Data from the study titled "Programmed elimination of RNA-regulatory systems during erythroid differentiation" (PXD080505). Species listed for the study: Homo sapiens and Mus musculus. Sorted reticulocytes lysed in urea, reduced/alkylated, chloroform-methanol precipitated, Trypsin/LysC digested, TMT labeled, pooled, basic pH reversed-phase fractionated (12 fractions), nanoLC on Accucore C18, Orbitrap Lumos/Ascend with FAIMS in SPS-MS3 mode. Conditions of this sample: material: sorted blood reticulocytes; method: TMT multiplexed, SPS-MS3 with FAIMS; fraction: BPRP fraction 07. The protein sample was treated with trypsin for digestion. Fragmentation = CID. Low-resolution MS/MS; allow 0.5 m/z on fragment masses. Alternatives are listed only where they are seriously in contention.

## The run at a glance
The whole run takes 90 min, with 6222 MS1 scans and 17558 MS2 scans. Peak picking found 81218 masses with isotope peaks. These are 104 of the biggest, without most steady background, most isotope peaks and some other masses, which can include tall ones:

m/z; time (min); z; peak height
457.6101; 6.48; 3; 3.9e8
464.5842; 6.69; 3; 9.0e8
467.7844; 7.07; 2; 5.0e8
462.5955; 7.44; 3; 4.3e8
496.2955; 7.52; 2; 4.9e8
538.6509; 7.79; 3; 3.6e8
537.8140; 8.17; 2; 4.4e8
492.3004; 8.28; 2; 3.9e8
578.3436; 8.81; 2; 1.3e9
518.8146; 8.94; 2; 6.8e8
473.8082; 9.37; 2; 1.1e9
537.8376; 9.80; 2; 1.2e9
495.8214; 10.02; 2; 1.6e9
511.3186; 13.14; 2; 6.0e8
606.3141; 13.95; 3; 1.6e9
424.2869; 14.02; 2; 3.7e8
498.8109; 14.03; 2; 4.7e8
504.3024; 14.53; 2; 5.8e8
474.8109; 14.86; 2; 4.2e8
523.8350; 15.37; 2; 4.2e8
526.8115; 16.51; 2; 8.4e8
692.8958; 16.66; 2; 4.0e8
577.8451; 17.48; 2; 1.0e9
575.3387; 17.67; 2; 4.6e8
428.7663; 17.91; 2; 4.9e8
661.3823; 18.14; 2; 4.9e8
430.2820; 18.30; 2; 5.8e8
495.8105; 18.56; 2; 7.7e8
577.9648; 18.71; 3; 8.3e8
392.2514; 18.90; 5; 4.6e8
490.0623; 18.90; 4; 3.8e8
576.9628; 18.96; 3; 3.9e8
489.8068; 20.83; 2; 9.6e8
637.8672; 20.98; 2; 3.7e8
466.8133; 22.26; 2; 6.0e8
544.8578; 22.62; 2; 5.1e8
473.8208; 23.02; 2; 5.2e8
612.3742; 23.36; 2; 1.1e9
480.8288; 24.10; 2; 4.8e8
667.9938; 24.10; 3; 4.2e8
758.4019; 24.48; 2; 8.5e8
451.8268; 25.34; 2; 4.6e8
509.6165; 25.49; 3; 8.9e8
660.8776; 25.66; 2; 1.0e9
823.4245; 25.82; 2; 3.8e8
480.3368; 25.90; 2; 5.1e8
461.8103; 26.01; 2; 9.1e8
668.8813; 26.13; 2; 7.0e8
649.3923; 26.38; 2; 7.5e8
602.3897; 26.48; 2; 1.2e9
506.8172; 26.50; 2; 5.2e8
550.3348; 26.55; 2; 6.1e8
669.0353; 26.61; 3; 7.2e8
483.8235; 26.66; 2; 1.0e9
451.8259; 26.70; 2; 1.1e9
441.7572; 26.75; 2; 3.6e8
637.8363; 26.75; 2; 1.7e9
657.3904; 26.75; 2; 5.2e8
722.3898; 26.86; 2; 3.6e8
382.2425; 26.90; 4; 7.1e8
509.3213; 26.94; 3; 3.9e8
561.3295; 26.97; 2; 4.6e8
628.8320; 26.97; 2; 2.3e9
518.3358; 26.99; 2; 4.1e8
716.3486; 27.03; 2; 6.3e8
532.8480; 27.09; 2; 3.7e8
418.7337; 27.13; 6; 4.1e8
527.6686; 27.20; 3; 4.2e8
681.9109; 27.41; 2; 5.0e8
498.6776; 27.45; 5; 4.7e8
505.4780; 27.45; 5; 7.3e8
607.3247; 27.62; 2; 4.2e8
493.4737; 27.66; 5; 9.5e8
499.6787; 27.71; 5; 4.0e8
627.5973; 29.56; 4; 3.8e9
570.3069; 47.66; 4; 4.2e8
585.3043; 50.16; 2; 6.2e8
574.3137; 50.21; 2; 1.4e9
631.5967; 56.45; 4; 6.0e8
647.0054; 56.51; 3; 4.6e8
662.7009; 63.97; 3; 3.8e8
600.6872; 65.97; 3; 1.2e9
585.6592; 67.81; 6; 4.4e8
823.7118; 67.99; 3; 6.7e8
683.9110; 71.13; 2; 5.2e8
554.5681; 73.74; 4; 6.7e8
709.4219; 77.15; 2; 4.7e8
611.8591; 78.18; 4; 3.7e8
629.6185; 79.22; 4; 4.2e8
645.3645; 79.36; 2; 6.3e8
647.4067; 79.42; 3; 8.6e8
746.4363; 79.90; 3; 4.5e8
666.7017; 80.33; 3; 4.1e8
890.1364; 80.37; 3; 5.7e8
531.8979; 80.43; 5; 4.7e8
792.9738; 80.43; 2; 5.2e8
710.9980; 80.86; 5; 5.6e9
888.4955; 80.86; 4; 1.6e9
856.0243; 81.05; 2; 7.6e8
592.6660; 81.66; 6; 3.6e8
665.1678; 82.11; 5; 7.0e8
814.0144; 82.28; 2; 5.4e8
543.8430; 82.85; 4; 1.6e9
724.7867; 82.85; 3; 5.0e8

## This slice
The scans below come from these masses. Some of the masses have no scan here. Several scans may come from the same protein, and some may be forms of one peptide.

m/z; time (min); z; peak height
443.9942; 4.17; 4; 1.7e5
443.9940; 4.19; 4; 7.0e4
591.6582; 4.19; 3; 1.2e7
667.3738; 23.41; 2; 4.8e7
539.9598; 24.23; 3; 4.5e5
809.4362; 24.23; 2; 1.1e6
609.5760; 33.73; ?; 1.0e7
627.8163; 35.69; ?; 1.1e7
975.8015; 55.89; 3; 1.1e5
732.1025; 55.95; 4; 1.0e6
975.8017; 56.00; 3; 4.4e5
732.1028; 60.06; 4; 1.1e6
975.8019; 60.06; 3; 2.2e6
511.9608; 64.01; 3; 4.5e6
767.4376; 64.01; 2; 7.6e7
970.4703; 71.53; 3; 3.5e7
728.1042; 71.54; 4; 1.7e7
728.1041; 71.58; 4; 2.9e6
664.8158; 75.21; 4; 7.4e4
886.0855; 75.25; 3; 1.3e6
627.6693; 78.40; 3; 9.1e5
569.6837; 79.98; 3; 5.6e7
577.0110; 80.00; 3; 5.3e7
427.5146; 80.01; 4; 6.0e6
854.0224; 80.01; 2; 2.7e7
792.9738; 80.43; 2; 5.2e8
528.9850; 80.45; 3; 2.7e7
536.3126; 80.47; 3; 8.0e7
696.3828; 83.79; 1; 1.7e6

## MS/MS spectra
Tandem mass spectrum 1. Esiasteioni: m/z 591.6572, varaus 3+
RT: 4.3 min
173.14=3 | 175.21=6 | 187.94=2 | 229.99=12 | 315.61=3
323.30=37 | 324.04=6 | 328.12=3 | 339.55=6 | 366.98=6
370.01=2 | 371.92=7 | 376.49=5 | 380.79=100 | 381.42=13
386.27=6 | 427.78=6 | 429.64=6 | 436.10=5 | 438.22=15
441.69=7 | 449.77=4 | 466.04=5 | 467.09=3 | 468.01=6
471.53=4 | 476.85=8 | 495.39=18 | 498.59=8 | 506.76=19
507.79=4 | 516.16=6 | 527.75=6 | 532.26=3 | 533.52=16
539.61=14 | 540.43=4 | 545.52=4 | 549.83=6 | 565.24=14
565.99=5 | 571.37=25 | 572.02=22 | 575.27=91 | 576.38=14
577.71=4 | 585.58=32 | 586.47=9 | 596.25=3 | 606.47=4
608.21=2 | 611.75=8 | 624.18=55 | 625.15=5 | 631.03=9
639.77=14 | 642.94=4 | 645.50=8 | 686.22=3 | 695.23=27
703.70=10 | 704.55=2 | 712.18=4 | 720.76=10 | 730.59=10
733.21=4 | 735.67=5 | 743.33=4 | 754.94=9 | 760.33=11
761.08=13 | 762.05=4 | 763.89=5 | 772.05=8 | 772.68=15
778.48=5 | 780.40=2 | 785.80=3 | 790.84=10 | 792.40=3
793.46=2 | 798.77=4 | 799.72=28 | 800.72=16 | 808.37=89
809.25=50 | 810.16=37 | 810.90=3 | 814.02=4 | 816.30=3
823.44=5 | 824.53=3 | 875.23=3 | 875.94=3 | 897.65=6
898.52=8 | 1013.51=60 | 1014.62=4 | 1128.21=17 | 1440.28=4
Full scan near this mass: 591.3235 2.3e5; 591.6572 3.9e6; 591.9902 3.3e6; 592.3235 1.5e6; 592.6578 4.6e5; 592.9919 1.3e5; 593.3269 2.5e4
Annotated peaks: y2 at 532.26, y3 at 645.50, y3^2 at 323.30, y4 at 760.33, y4^2 at 380.79, y5^2 at 438.22, y6^2 at 506.76, y7^2 at 575.27, y8^2 at 639.77, y9^2 at 703.70, b1 at 366.98, b2 at 495.39, b3 at 624.18, b4 at 761.08, b4^2 at 381.42, b5 at 898.52, b5^2 at 449.77, b6 at 1013.51, b7 at 1128.21, b7^2 at 565.24, b9^2 at 799.72, b9^3 at 533.52, b9-H2O^2 at 790.84, a3 at 596.25, y9-NH3^2 or y9-H2O^2 at 695.23, precursor-H2O^3 at 585.58, b3 iso1 at 625.15, b4 iso1 at 762.05, b6 iso1 at 1014.62
Rank 1: (tmt)-HQEHHDDIK(tmt)R (very strong, 99%)

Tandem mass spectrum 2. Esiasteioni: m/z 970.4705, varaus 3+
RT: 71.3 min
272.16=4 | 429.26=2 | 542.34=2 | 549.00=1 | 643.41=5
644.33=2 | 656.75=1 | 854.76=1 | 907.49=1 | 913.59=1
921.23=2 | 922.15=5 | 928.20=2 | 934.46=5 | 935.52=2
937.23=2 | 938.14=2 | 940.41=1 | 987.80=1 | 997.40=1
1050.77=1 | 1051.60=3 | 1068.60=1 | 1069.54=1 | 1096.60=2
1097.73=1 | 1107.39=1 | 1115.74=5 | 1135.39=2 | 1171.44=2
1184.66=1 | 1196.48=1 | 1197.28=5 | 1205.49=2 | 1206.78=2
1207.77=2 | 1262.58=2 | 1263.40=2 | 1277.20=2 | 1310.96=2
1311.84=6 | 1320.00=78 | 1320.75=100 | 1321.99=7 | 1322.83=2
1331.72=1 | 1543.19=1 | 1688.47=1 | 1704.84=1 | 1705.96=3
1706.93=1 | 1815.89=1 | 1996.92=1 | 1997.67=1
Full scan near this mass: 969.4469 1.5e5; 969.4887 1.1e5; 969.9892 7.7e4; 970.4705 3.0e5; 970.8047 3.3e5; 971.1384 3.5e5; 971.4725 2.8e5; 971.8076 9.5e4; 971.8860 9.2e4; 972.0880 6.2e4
Annotated peaks: y2 at 272.16, b2 at 429.26, b3 at 542.34, b4 at 643.41, b8 at 1096.60, b13 at 1704.84, b19^2 at 1262.58, b20^2 at 1320.00, b4 iso1 at 644.33, b8 iso1 at 1097.73
Rank 1: (tmt)-QALTPEQVSFC(cam)TIHMQQYMDPR (very strong, 99%)

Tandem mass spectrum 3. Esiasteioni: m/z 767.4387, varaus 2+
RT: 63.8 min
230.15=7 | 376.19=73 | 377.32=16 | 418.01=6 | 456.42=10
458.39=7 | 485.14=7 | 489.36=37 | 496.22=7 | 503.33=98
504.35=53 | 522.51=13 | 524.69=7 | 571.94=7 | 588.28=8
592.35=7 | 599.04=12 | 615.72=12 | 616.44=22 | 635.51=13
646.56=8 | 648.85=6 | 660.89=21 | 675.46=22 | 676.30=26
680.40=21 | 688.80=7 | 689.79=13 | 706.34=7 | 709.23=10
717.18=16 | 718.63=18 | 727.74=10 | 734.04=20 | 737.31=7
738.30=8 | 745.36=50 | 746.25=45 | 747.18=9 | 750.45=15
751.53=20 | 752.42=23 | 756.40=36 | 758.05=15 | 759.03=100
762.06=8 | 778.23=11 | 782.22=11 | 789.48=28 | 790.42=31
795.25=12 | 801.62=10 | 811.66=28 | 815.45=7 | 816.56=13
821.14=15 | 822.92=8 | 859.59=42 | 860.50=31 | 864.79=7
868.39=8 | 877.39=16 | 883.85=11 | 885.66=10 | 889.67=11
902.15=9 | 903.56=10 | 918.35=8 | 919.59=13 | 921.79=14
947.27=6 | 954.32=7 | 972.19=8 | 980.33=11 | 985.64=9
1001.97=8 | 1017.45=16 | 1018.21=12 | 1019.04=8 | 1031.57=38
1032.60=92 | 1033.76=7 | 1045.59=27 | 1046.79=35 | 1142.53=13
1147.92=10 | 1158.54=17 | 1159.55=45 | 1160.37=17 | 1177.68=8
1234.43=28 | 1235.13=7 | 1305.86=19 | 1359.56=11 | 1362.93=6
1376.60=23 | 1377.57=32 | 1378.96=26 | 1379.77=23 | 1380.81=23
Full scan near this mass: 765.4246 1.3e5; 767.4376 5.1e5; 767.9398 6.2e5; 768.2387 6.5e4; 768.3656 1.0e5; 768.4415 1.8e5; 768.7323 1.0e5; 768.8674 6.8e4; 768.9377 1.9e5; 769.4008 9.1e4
Annotated peaks: y1 at 376.19, y2 at 489.36, y3 at 675.46, y4 at 789.48, y6 at 1031.57, b3 at 503.33, b4 at 616.44, b5 at 745.36, b7 at 1045.59, b8 at 1158.54, b3-H2O at 485.14, a4 at 588.28, y1 iso1 at 377.32
Rank 1: (tmt)-ASDLENWIK(tmt) (very strong, 98%)

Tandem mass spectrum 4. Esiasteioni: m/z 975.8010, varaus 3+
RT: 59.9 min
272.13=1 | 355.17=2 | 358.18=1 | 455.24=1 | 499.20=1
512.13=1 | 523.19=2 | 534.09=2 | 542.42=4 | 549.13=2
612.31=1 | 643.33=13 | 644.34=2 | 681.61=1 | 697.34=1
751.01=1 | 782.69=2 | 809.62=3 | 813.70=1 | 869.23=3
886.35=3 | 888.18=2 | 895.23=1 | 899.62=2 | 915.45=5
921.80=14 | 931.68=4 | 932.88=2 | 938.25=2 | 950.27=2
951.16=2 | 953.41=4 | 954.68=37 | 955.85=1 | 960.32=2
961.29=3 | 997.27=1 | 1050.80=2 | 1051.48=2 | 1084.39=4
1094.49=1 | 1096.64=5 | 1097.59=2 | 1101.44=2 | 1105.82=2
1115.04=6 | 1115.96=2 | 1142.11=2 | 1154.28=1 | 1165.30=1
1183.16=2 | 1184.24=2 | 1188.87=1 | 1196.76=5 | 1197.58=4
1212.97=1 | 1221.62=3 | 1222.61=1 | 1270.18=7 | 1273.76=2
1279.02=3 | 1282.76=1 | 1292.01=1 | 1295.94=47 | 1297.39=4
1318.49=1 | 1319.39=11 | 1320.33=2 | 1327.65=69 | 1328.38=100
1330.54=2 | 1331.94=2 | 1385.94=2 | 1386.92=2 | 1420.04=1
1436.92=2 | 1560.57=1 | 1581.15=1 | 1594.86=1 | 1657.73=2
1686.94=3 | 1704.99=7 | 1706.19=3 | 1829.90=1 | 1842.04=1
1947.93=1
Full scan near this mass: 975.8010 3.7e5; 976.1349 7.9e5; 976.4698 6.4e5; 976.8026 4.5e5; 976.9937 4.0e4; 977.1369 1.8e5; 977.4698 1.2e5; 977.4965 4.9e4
Against scan 2, this peptide measures about 15.99 Da heavier. Recurring here: that scan's b3, b4, b8 and b13. Shifted by that mass, divided by the ion's charge: that scan's b19^2 to 1270.18, b20^2 to 1327.65.
Annotated peaks: y4 at 534.09, y7 at 953.41, y8 at 1084.39, y9 at 1221.62, y14^2 at 915.45, b3 at 542.42, b4 at 643.33, b8 at 1096.64, b10 at 1330.54, b13 at 1704.99, b14^2 at 921.80, b17^2 at 1115.04, b18^2 at 1196.76, b19^2 at 1270.18, b20^2 at 1327.65, b13-H2O at 1686.94, b20-NH3^2 at 1319.39, b4 iso1 at 644.34, b8 iso1 at 1097.59, y9 iso1 at 1222.61
Rank 1: (tmt)-QALTPEQVSFC(cam)TIHMQQYM(ox)DPR (very strong, 99%)

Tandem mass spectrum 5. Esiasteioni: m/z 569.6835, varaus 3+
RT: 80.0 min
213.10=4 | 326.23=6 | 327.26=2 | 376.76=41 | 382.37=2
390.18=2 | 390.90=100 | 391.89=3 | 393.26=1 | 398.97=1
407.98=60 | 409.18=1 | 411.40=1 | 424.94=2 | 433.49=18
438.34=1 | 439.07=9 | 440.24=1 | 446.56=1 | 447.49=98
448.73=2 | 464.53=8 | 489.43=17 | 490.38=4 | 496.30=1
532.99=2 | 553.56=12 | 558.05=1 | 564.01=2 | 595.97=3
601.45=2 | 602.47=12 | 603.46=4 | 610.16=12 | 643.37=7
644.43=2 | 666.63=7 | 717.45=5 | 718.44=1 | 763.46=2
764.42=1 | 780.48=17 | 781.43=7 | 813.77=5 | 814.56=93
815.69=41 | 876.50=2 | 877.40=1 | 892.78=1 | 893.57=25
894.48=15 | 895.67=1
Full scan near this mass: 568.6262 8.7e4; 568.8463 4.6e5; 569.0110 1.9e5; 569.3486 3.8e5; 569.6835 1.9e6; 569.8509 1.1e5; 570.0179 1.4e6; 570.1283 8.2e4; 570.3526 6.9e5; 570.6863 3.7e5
Annotated peaks: y2 at 489.43, y3 at 602.47, y4 at 717.45, y5 at 814.56, y5^2 at 407.98, y6^2 at 464.53, b3 at 643.37, b4 at 780.48, b4^2 at 390.90, b5 at 893.57, b5^2 at 447.49, b7^2 at 553.56, b8^2 at 610.16, b9^2 at 666.63, b4-NH3 at 763.46, y2 iso1 at 490.38, y3 iso1 at 603.46, b3 iso1 at 644.43, y4 iso1 at 718.44, b4-NH3 iso1 at 764.42, b4 iso1 at 781.43, y5 iso1 at 815.69, b5 iso1 at 894.48
Rank 1: (tmt)-IWNHLPDIIK(tmt) (very strong, 99%)

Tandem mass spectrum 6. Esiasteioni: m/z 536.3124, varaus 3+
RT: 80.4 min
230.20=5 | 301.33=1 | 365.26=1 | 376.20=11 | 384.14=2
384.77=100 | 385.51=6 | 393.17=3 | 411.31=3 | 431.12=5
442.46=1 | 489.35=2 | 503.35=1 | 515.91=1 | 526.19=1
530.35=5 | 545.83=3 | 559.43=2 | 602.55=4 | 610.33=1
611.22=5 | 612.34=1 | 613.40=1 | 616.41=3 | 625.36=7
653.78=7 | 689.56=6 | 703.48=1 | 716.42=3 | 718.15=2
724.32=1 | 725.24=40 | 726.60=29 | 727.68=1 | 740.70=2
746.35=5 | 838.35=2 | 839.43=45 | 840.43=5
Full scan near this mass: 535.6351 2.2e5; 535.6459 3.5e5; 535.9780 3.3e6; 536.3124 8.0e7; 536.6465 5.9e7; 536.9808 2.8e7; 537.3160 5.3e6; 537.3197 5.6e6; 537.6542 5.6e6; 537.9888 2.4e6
Annotated peaks: y1 at 376.20, y2 at 489.35, y3 at 602.55, y4 at 689.56, y5 at 746.35, y9^2 at 653.78, b3 at 611.22, b5^2 at 431.12, b9^2 at 616.41, precursor-H2O^3 at 530.35, b3 iso1 at 612.34
Rank 1: (tmt)-AYFLDGSLLK(tmt) plus a sodium ion in place of a proton (+21.982 Da), site not determined (weak, 40%)

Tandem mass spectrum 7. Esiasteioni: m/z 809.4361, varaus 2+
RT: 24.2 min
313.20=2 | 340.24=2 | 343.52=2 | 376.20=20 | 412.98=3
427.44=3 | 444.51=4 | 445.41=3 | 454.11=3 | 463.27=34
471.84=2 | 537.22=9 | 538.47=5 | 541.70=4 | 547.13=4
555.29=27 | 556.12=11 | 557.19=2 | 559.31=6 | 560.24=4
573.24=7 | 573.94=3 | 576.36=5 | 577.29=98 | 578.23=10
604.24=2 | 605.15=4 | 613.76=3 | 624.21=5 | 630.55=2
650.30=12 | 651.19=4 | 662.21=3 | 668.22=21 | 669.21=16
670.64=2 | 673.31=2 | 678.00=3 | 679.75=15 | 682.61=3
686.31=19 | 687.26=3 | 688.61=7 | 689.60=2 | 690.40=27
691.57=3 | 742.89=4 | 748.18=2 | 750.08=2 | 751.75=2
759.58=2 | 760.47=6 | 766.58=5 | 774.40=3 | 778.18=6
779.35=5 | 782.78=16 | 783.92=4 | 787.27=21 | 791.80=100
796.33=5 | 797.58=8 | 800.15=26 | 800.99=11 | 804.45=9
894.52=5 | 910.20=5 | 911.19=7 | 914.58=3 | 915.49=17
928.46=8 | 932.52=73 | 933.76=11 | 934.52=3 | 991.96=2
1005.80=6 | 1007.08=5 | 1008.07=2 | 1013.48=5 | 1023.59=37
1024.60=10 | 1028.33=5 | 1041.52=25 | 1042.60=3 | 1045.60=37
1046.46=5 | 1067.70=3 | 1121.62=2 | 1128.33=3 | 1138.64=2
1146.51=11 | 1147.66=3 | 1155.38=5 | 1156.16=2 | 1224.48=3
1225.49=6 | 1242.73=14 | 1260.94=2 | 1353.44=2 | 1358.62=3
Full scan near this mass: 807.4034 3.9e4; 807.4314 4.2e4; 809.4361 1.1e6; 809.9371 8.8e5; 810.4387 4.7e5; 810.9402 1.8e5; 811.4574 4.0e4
Annotated peaks: y1 at 376.20, y2 at 463.27, y3 at 577.29, y4 at 690.40, y5 at 804.45, y6 at 932.52, y7 at 1045.60, y8 at 1146.51, b5 at 573.24, b6 at 686.31, b8 at 928.46, b9 at 1041.52, y3-H2O at 559.31, y6-H2O at 914.58, y6-NH3 at 915.49, b4-H2O at 454.11, b5-H2O at 555.29, b6-H2O at 668.22, b7-H2O at 796.33, b11-H2O at 1224.48, b11-NH3 at 1225.49, a9 at 1013.48, y9-H2O or b11 at 1242.73, y3 iso1 at 578.23, b6 iso1 at 687.26, y4 iso1 at 691.57, b9 iso1 at 1042.60, y7 iso1 at 1046.46, y8 iso1 at 1147.66
Rank 1: EIDNTLQNINSK(tmt) (very strong, 99%)

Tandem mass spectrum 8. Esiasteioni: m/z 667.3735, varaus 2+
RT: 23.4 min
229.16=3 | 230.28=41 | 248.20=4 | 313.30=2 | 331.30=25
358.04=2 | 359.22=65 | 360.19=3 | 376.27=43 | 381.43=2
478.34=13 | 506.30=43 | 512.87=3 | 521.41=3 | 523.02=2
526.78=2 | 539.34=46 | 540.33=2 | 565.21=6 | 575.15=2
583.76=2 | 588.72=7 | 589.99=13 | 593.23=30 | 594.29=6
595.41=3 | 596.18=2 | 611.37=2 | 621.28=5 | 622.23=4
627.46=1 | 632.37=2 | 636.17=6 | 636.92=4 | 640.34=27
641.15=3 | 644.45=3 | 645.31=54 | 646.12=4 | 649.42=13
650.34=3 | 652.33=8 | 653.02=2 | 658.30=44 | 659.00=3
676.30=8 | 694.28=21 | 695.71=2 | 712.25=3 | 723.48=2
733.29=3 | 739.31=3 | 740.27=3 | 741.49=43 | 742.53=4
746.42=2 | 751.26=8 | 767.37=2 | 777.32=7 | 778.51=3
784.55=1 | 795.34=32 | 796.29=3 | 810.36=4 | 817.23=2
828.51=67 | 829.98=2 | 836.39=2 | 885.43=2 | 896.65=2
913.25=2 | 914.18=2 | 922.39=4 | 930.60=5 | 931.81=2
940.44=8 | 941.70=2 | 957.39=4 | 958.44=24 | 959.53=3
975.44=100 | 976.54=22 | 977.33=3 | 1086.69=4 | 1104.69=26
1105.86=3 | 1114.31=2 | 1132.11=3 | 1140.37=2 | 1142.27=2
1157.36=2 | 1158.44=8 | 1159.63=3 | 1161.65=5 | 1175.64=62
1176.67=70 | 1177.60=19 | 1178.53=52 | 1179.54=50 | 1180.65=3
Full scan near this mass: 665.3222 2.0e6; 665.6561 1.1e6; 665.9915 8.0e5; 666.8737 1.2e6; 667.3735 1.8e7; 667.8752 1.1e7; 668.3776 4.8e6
Annotated peaks: y1 at 376.27, y2 at 539.34, y3 at 640.34, y4 at 741.49, y5 at 828.51, y6 at 975.44, b1 at 359.22, b2 at 506.30, b3 at 593.23, b4 at 694.28, b5 at 795.34, b6 at 958.44, y2-H2O at 521.41, y4-H2O at 723.48, y5-H2O at 810.36, b4-H2O at 676.30, b5-H2O at 777.32, b6-H2O at 940.44, a1 at 331.30, a2 at 478.34, a3 at 565.21, a5 at 767.37, precursor-H2O^2 at 658.30, b1 iso1 at 360.19, y2 iso1 at 540.33, b3 iso1 at 594.29, y3 iso1 at 641.15, y4 iso1 at 742.53, b5-H2O iso1 at 778.51, b5 iso1 at 796.29, b6 iso1 at 959.53, y6 iso1 at 976.54
Rank 1: (tmt)-EFSTTYK(tmt) (very strong, 99%)

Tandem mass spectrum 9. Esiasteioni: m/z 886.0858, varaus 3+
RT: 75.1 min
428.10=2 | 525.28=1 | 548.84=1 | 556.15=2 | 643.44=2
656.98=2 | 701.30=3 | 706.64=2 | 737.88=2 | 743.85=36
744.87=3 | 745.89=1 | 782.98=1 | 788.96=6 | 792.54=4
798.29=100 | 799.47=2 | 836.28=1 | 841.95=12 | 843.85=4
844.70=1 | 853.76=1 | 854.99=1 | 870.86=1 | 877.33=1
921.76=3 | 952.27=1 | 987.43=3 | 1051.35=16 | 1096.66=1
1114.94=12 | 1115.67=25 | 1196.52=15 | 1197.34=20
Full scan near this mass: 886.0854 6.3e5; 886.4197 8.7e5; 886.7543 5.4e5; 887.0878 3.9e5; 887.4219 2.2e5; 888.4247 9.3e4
Annotated peaks: b14^2 at 921.76, b15^2 at 987.43, b16^2 at 1051.35, b18^2 at 1196.52, y6-NH3 at 798.29, b13-H2O^2 at 843.85, b17^2 or y18^2 at 1114.94, y6-NH3 iso1 at 799.47
Rank 1: (tmt)-QALTPEQVSFC(cam)TIHMQQYMD (strong, 90%)

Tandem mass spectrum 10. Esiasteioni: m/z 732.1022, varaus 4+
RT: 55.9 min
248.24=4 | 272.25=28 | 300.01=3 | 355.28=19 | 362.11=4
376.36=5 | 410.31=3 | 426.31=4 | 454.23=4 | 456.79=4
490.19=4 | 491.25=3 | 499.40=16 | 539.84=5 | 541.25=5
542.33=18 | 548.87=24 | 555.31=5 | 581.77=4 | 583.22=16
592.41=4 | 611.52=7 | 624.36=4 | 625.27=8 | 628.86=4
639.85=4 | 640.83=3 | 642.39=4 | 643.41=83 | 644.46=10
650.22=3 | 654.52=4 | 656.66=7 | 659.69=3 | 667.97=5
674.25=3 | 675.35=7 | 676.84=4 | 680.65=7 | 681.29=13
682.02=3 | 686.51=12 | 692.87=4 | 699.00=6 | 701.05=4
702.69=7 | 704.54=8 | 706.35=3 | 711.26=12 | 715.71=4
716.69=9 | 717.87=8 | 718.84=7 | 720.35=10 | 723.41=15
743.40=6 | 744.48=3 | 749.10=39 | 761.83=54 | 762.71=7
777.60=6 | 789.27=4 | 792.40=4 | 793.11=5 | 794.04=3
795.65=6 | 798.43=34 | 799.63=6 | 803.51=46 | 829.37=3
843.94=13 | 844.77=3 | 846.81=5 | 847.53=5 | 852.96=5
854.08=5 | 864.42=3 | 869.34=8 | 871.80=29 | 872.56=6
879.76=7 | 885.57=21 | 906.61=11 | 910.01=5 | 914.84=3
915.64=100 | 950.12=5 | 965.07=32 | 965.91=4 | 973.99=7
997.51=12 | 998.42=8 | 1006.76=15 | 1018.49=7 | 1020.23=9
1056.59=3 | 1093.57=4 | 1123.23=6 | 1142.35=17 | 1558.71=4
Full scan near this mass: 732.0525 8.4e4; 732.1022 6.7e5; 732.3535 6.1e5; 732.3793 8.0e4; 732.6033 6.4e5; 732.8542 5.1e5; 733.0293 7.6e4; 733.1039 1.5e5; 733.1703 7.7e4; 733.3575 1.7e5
The same neutral mass as scan 4, at another charge, but 4 min earlier. A modification may sit on another residue here, which would move the fragments between the two sites. The peaks in common include scan 4's b3, b4 and y14^2.
Annotated peaks: y2 at 272.25, y5 at 681.29, y12^2 at 798.43, y13^2 at 871.80, y14^2 at 915.64, y15^2 at 965.07, y16^3 at 686.51, y17^2 at 1093.57, y18^2 at 1142.35, y18^3 at 761.83, b3 at 542.33, b4 at 643.41, b6 at 869.34, b7 at 997.51, b7^2 at 499.40, b8^2 at 548.87, b13^2 at 852.96, b17^2 at 1123.23, y14-H2O^2 at 906.61, b5-NH3 at 723.41, b13-H2O^2 at 843.94, b4 iso1 at 644.46, b7 iso1 at 998.42
Rank 1: (tmt)-QALTPEQVSFC(cam)TIHM(ox)QQYMDPR (very strong, 98%)

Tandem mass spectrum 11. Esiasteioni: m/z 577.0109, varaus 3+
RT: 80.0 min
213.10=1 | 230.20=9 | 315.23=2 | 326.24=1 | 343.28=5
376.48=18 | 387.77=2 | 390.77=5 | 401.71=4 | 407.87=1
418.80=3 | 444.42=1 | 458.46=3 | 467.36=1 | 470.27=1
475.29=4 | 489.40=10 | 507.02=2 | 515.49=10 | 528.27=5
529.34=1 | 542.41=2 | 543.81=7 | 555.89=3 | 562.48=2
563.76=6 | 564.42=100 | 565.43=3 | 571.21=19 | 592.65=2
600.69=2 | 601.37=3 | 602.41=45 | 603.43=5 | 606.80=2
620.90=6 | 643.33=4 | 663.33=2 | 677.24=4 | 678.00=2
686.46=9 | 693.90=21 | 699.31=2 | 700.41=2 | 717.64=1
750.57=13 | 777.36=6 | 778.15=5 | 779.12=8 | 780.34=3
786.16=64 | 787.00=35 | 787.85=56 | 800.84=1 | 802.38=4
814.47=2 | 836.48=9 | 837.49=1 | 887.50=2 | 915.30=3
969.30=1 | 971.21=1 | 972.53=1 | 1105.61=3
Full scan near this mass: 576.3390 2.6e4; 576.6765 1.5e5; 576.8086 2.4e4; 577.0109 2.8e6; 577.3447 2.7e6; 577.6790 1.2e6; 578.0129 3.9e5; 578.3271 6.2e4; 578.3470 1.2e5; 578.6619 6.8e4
Annotated peaks: none made
Rank 1: not identified

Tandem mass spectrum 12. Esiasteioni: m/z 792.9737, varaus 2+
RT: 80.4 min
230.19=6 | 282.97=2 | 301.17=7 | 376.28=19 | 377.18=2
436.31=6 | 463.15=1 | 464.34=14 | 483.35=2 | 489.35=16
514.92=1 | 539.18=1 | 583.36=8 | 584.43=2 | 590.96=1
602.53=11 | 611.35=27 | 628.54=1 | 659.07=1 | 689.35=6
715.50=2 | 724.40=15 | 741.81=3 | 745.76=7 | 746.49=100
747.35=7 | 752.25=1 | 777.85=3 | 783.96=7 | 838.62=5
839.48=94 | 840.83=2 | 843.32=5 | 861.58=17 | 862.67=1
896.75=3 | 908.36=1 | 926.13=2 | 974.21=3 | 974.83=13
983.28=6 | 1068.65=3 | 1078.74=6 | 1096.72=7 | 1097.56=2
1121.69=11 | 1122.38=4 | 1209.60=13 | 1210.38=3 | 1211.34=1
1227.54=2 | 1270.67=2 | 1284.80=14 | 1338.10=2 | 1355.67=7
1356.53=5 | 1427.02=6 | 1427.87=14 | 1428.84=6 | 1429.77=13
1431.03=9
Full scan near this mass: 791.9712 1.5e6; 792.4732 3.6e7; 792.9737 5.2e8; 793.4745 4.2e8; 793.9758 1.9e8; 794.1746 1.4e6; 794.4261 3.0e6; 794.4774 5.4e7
Annotated peaks: y1 at 376.28, y2 at 489.35, y3 at 602.53, y4 at 689.35, y5 at 746.49, y6 at 861.58, y8 at 1121.69, y9 at 1284.80, b1 at 301.17, b2 at 464.34, b3 at 611.35, b4 at 724.40, b5 at 839.48, b8 at 1096.72, b9 at 1209.60, a2 at 436.31, a3 at 583.36, a8 at 1068.65, precursor-H2O^2 at 783.96, y1 iso1 at 377.18, y5 iso1 at 747.35, y6 iso1 at 862.67, b8 iso1 at 1097.56
Rank 1: (tmt)-AYFLDGSLLK(tmt) (very strong, 99%)

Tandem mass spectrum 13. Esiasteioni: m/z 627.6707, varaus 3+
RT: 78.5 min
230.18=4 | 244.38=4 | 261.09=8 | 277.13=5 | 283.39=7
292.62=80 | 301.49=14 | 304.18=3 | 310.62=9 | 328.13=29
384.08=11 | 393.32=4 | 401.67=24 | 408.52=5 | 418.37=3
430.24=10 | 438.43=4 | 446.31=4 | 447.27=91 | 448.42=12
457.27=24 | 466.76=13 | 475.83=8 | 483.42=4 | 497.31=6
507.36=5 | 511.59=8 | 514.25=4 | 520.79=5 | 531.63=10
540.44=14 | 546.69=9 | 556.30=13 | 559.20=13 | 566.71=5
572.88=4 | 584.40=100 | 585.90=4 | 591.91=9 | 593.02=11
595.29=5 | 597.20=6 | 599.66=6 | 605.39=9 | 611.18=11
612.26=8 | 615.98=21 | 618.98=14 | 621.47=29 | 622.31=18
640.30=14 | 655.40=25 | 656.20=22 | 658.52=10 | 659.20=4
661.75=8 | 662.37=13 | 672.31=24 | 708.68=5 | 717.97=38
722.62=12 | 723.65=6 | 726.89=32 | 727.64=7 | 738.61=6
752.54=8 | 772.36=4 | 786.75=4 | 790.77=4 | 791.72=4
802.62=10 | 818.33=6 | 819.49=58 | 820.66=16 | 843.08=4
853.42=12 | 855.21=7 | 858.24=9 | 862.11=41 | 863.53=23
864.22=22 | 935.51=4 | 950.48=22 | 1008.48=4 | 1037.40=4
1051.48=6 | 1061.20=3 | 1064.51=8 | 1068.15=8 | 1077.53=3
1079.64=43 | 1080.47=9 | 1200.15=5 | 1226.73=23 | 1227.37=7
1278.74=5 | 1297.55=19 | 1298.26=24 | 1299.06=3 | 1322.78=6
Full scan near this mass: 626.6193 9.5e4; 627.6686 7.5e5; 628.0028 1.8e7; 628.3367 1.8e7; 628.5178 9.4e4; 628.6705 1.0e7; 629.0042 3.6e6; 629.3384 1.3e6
Annotated peaks: y2 at 447.27, y3 at 584.40, y3^2 at 292.62, y4 at 655.40, y5 at 802.62, y8^2 at 605.39, y9 at 1322.78, y9^2 at 661.75, b2 at 430.24, b3 at 559.20, b4 at 672.31, b5 at 819.49, b6 at 950.48, b6^2 at 475.83, b7 at 1079.64, b7^2 at 540.44, b8 at 1226.73, b9 at 1297.55, b10^2 at 717.97, b9-H2O^2 at 640.30, y6^2 or b6-H2O^2 at 466.76, y2 iso1 at 448.42, b5 iso1 at 820.66, b7 iso1 at 1080.47
Rank 1: (tmt)-AEELFMEFAHK(tmt)A (very strong, 99%)

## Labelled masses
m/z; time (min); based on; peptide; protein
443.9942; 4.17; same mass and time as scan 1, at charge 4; (tmt)-HQEHHDDIK(tmt)R; Spta1
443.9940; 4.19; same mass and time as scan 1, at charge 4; (tmt)-HQEHHDDIK(tmt)R; Spta1
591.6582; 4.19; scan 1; (tmt)-HQEHHDDIK(tmt)R; Spta1
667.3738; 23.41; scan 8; (tmt)-EFSTTYK(tmt); Spta1
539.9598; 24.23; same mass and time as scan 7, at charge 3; EIDNTLQNINSK(tmt); Spta1
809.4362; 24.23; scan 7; EIDNTLQNINSK(tmt); Spta1
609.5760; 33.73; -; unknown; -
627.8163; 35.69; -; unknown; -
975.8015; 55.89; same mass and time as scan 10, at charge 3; (tmt)-QALTPEQVSFC(cam)TIHM(ox)QQYMDPR; Spta1
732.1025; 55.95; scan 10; (tmt)-QALTPEQVSFC(cam)TIHM(ox)QQYMDPR; Spta1
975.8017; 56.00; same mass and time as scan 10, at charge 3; (tmt)-QALTPEQVSFC(cam)TIHM(ox)QQYMDPR; Spta1
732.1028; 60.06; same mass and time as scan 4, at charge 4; (tmt)-QALTPEQVSFC(cam)TIHMQQYM(ox)DPR; Spta1
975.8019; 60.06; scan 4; (tmt)-QALTPEQVSFC(cam)TIHMQQYM(ox)DPR; Spta1
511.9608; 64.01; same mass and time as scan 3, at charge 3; (tmt)-ASDLENWIK(tmt); Spta1
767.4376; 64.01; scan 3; (tmt)-ASDLENWIK(tmt); Spta1
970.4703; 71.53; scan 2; (tmt)-QALTPEQVSFC(cam)TIHMQQYMDPR; Spta1
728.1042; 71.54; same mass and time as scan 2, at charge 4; (tmt)-QALTPEQVSFC(cam)TIHMQQYMDPR; Spta1
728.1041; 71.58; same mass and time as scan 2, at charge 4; (tmt)-QALTPEQVSFC(cam)TIHMQQYMDPR; Spta1
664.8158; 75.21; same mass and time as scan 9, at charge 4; (tmt)-QALTPEQVSFC(cam)TIHMQQYMD; Spta1
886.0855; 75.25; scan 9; (tmt)-QALTPEQVSFC(cam)TIHMQQYMD; Spta1
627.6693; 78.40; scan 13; (tmt)-AEELFMEFAHK(tmt)A; Spta1
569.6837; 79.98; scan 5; (tmt)-IWNHLPDIIK(tmt); Spta1
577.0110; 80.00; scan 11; unknown; -
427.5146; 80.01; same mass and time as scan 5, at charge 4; (tmt)-IWNHLPDIIK(tmt); Spta1
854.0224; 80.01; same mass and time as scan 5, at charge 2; (tmt)-IWNHLPDIIK(tmt); Spta1
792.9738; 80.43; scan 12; (tmt)-AYFLDGSLLK(tmt); Spta1
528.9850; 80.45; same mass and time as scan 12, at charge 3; (tmt)-AYFLDGSLLK(tmt); Spta1
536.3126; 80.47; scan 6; (tmt)-AYFLDGSLLK(tmt), carrying a sodium ion in place of a proton (+21.982 Da) at an undetermined site (only a guess); Spta1, if the peptide is right
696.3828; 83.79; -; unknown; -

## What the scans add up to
- Scans 1, 2, 3, 4, 5, 7, 8, 9, 10, 12 and 13: 9 peptides of Spectrin alpha chain, erythrocytic 1 (Spta1, P08032). These scans cover residues 1296-1304, 1329-1338, 1363-1374, 2037-2048, 2126-2135, 2174-2183, 2271-2277 and 2374-2395 of its 2415 residues. Scan 6 may belong here too.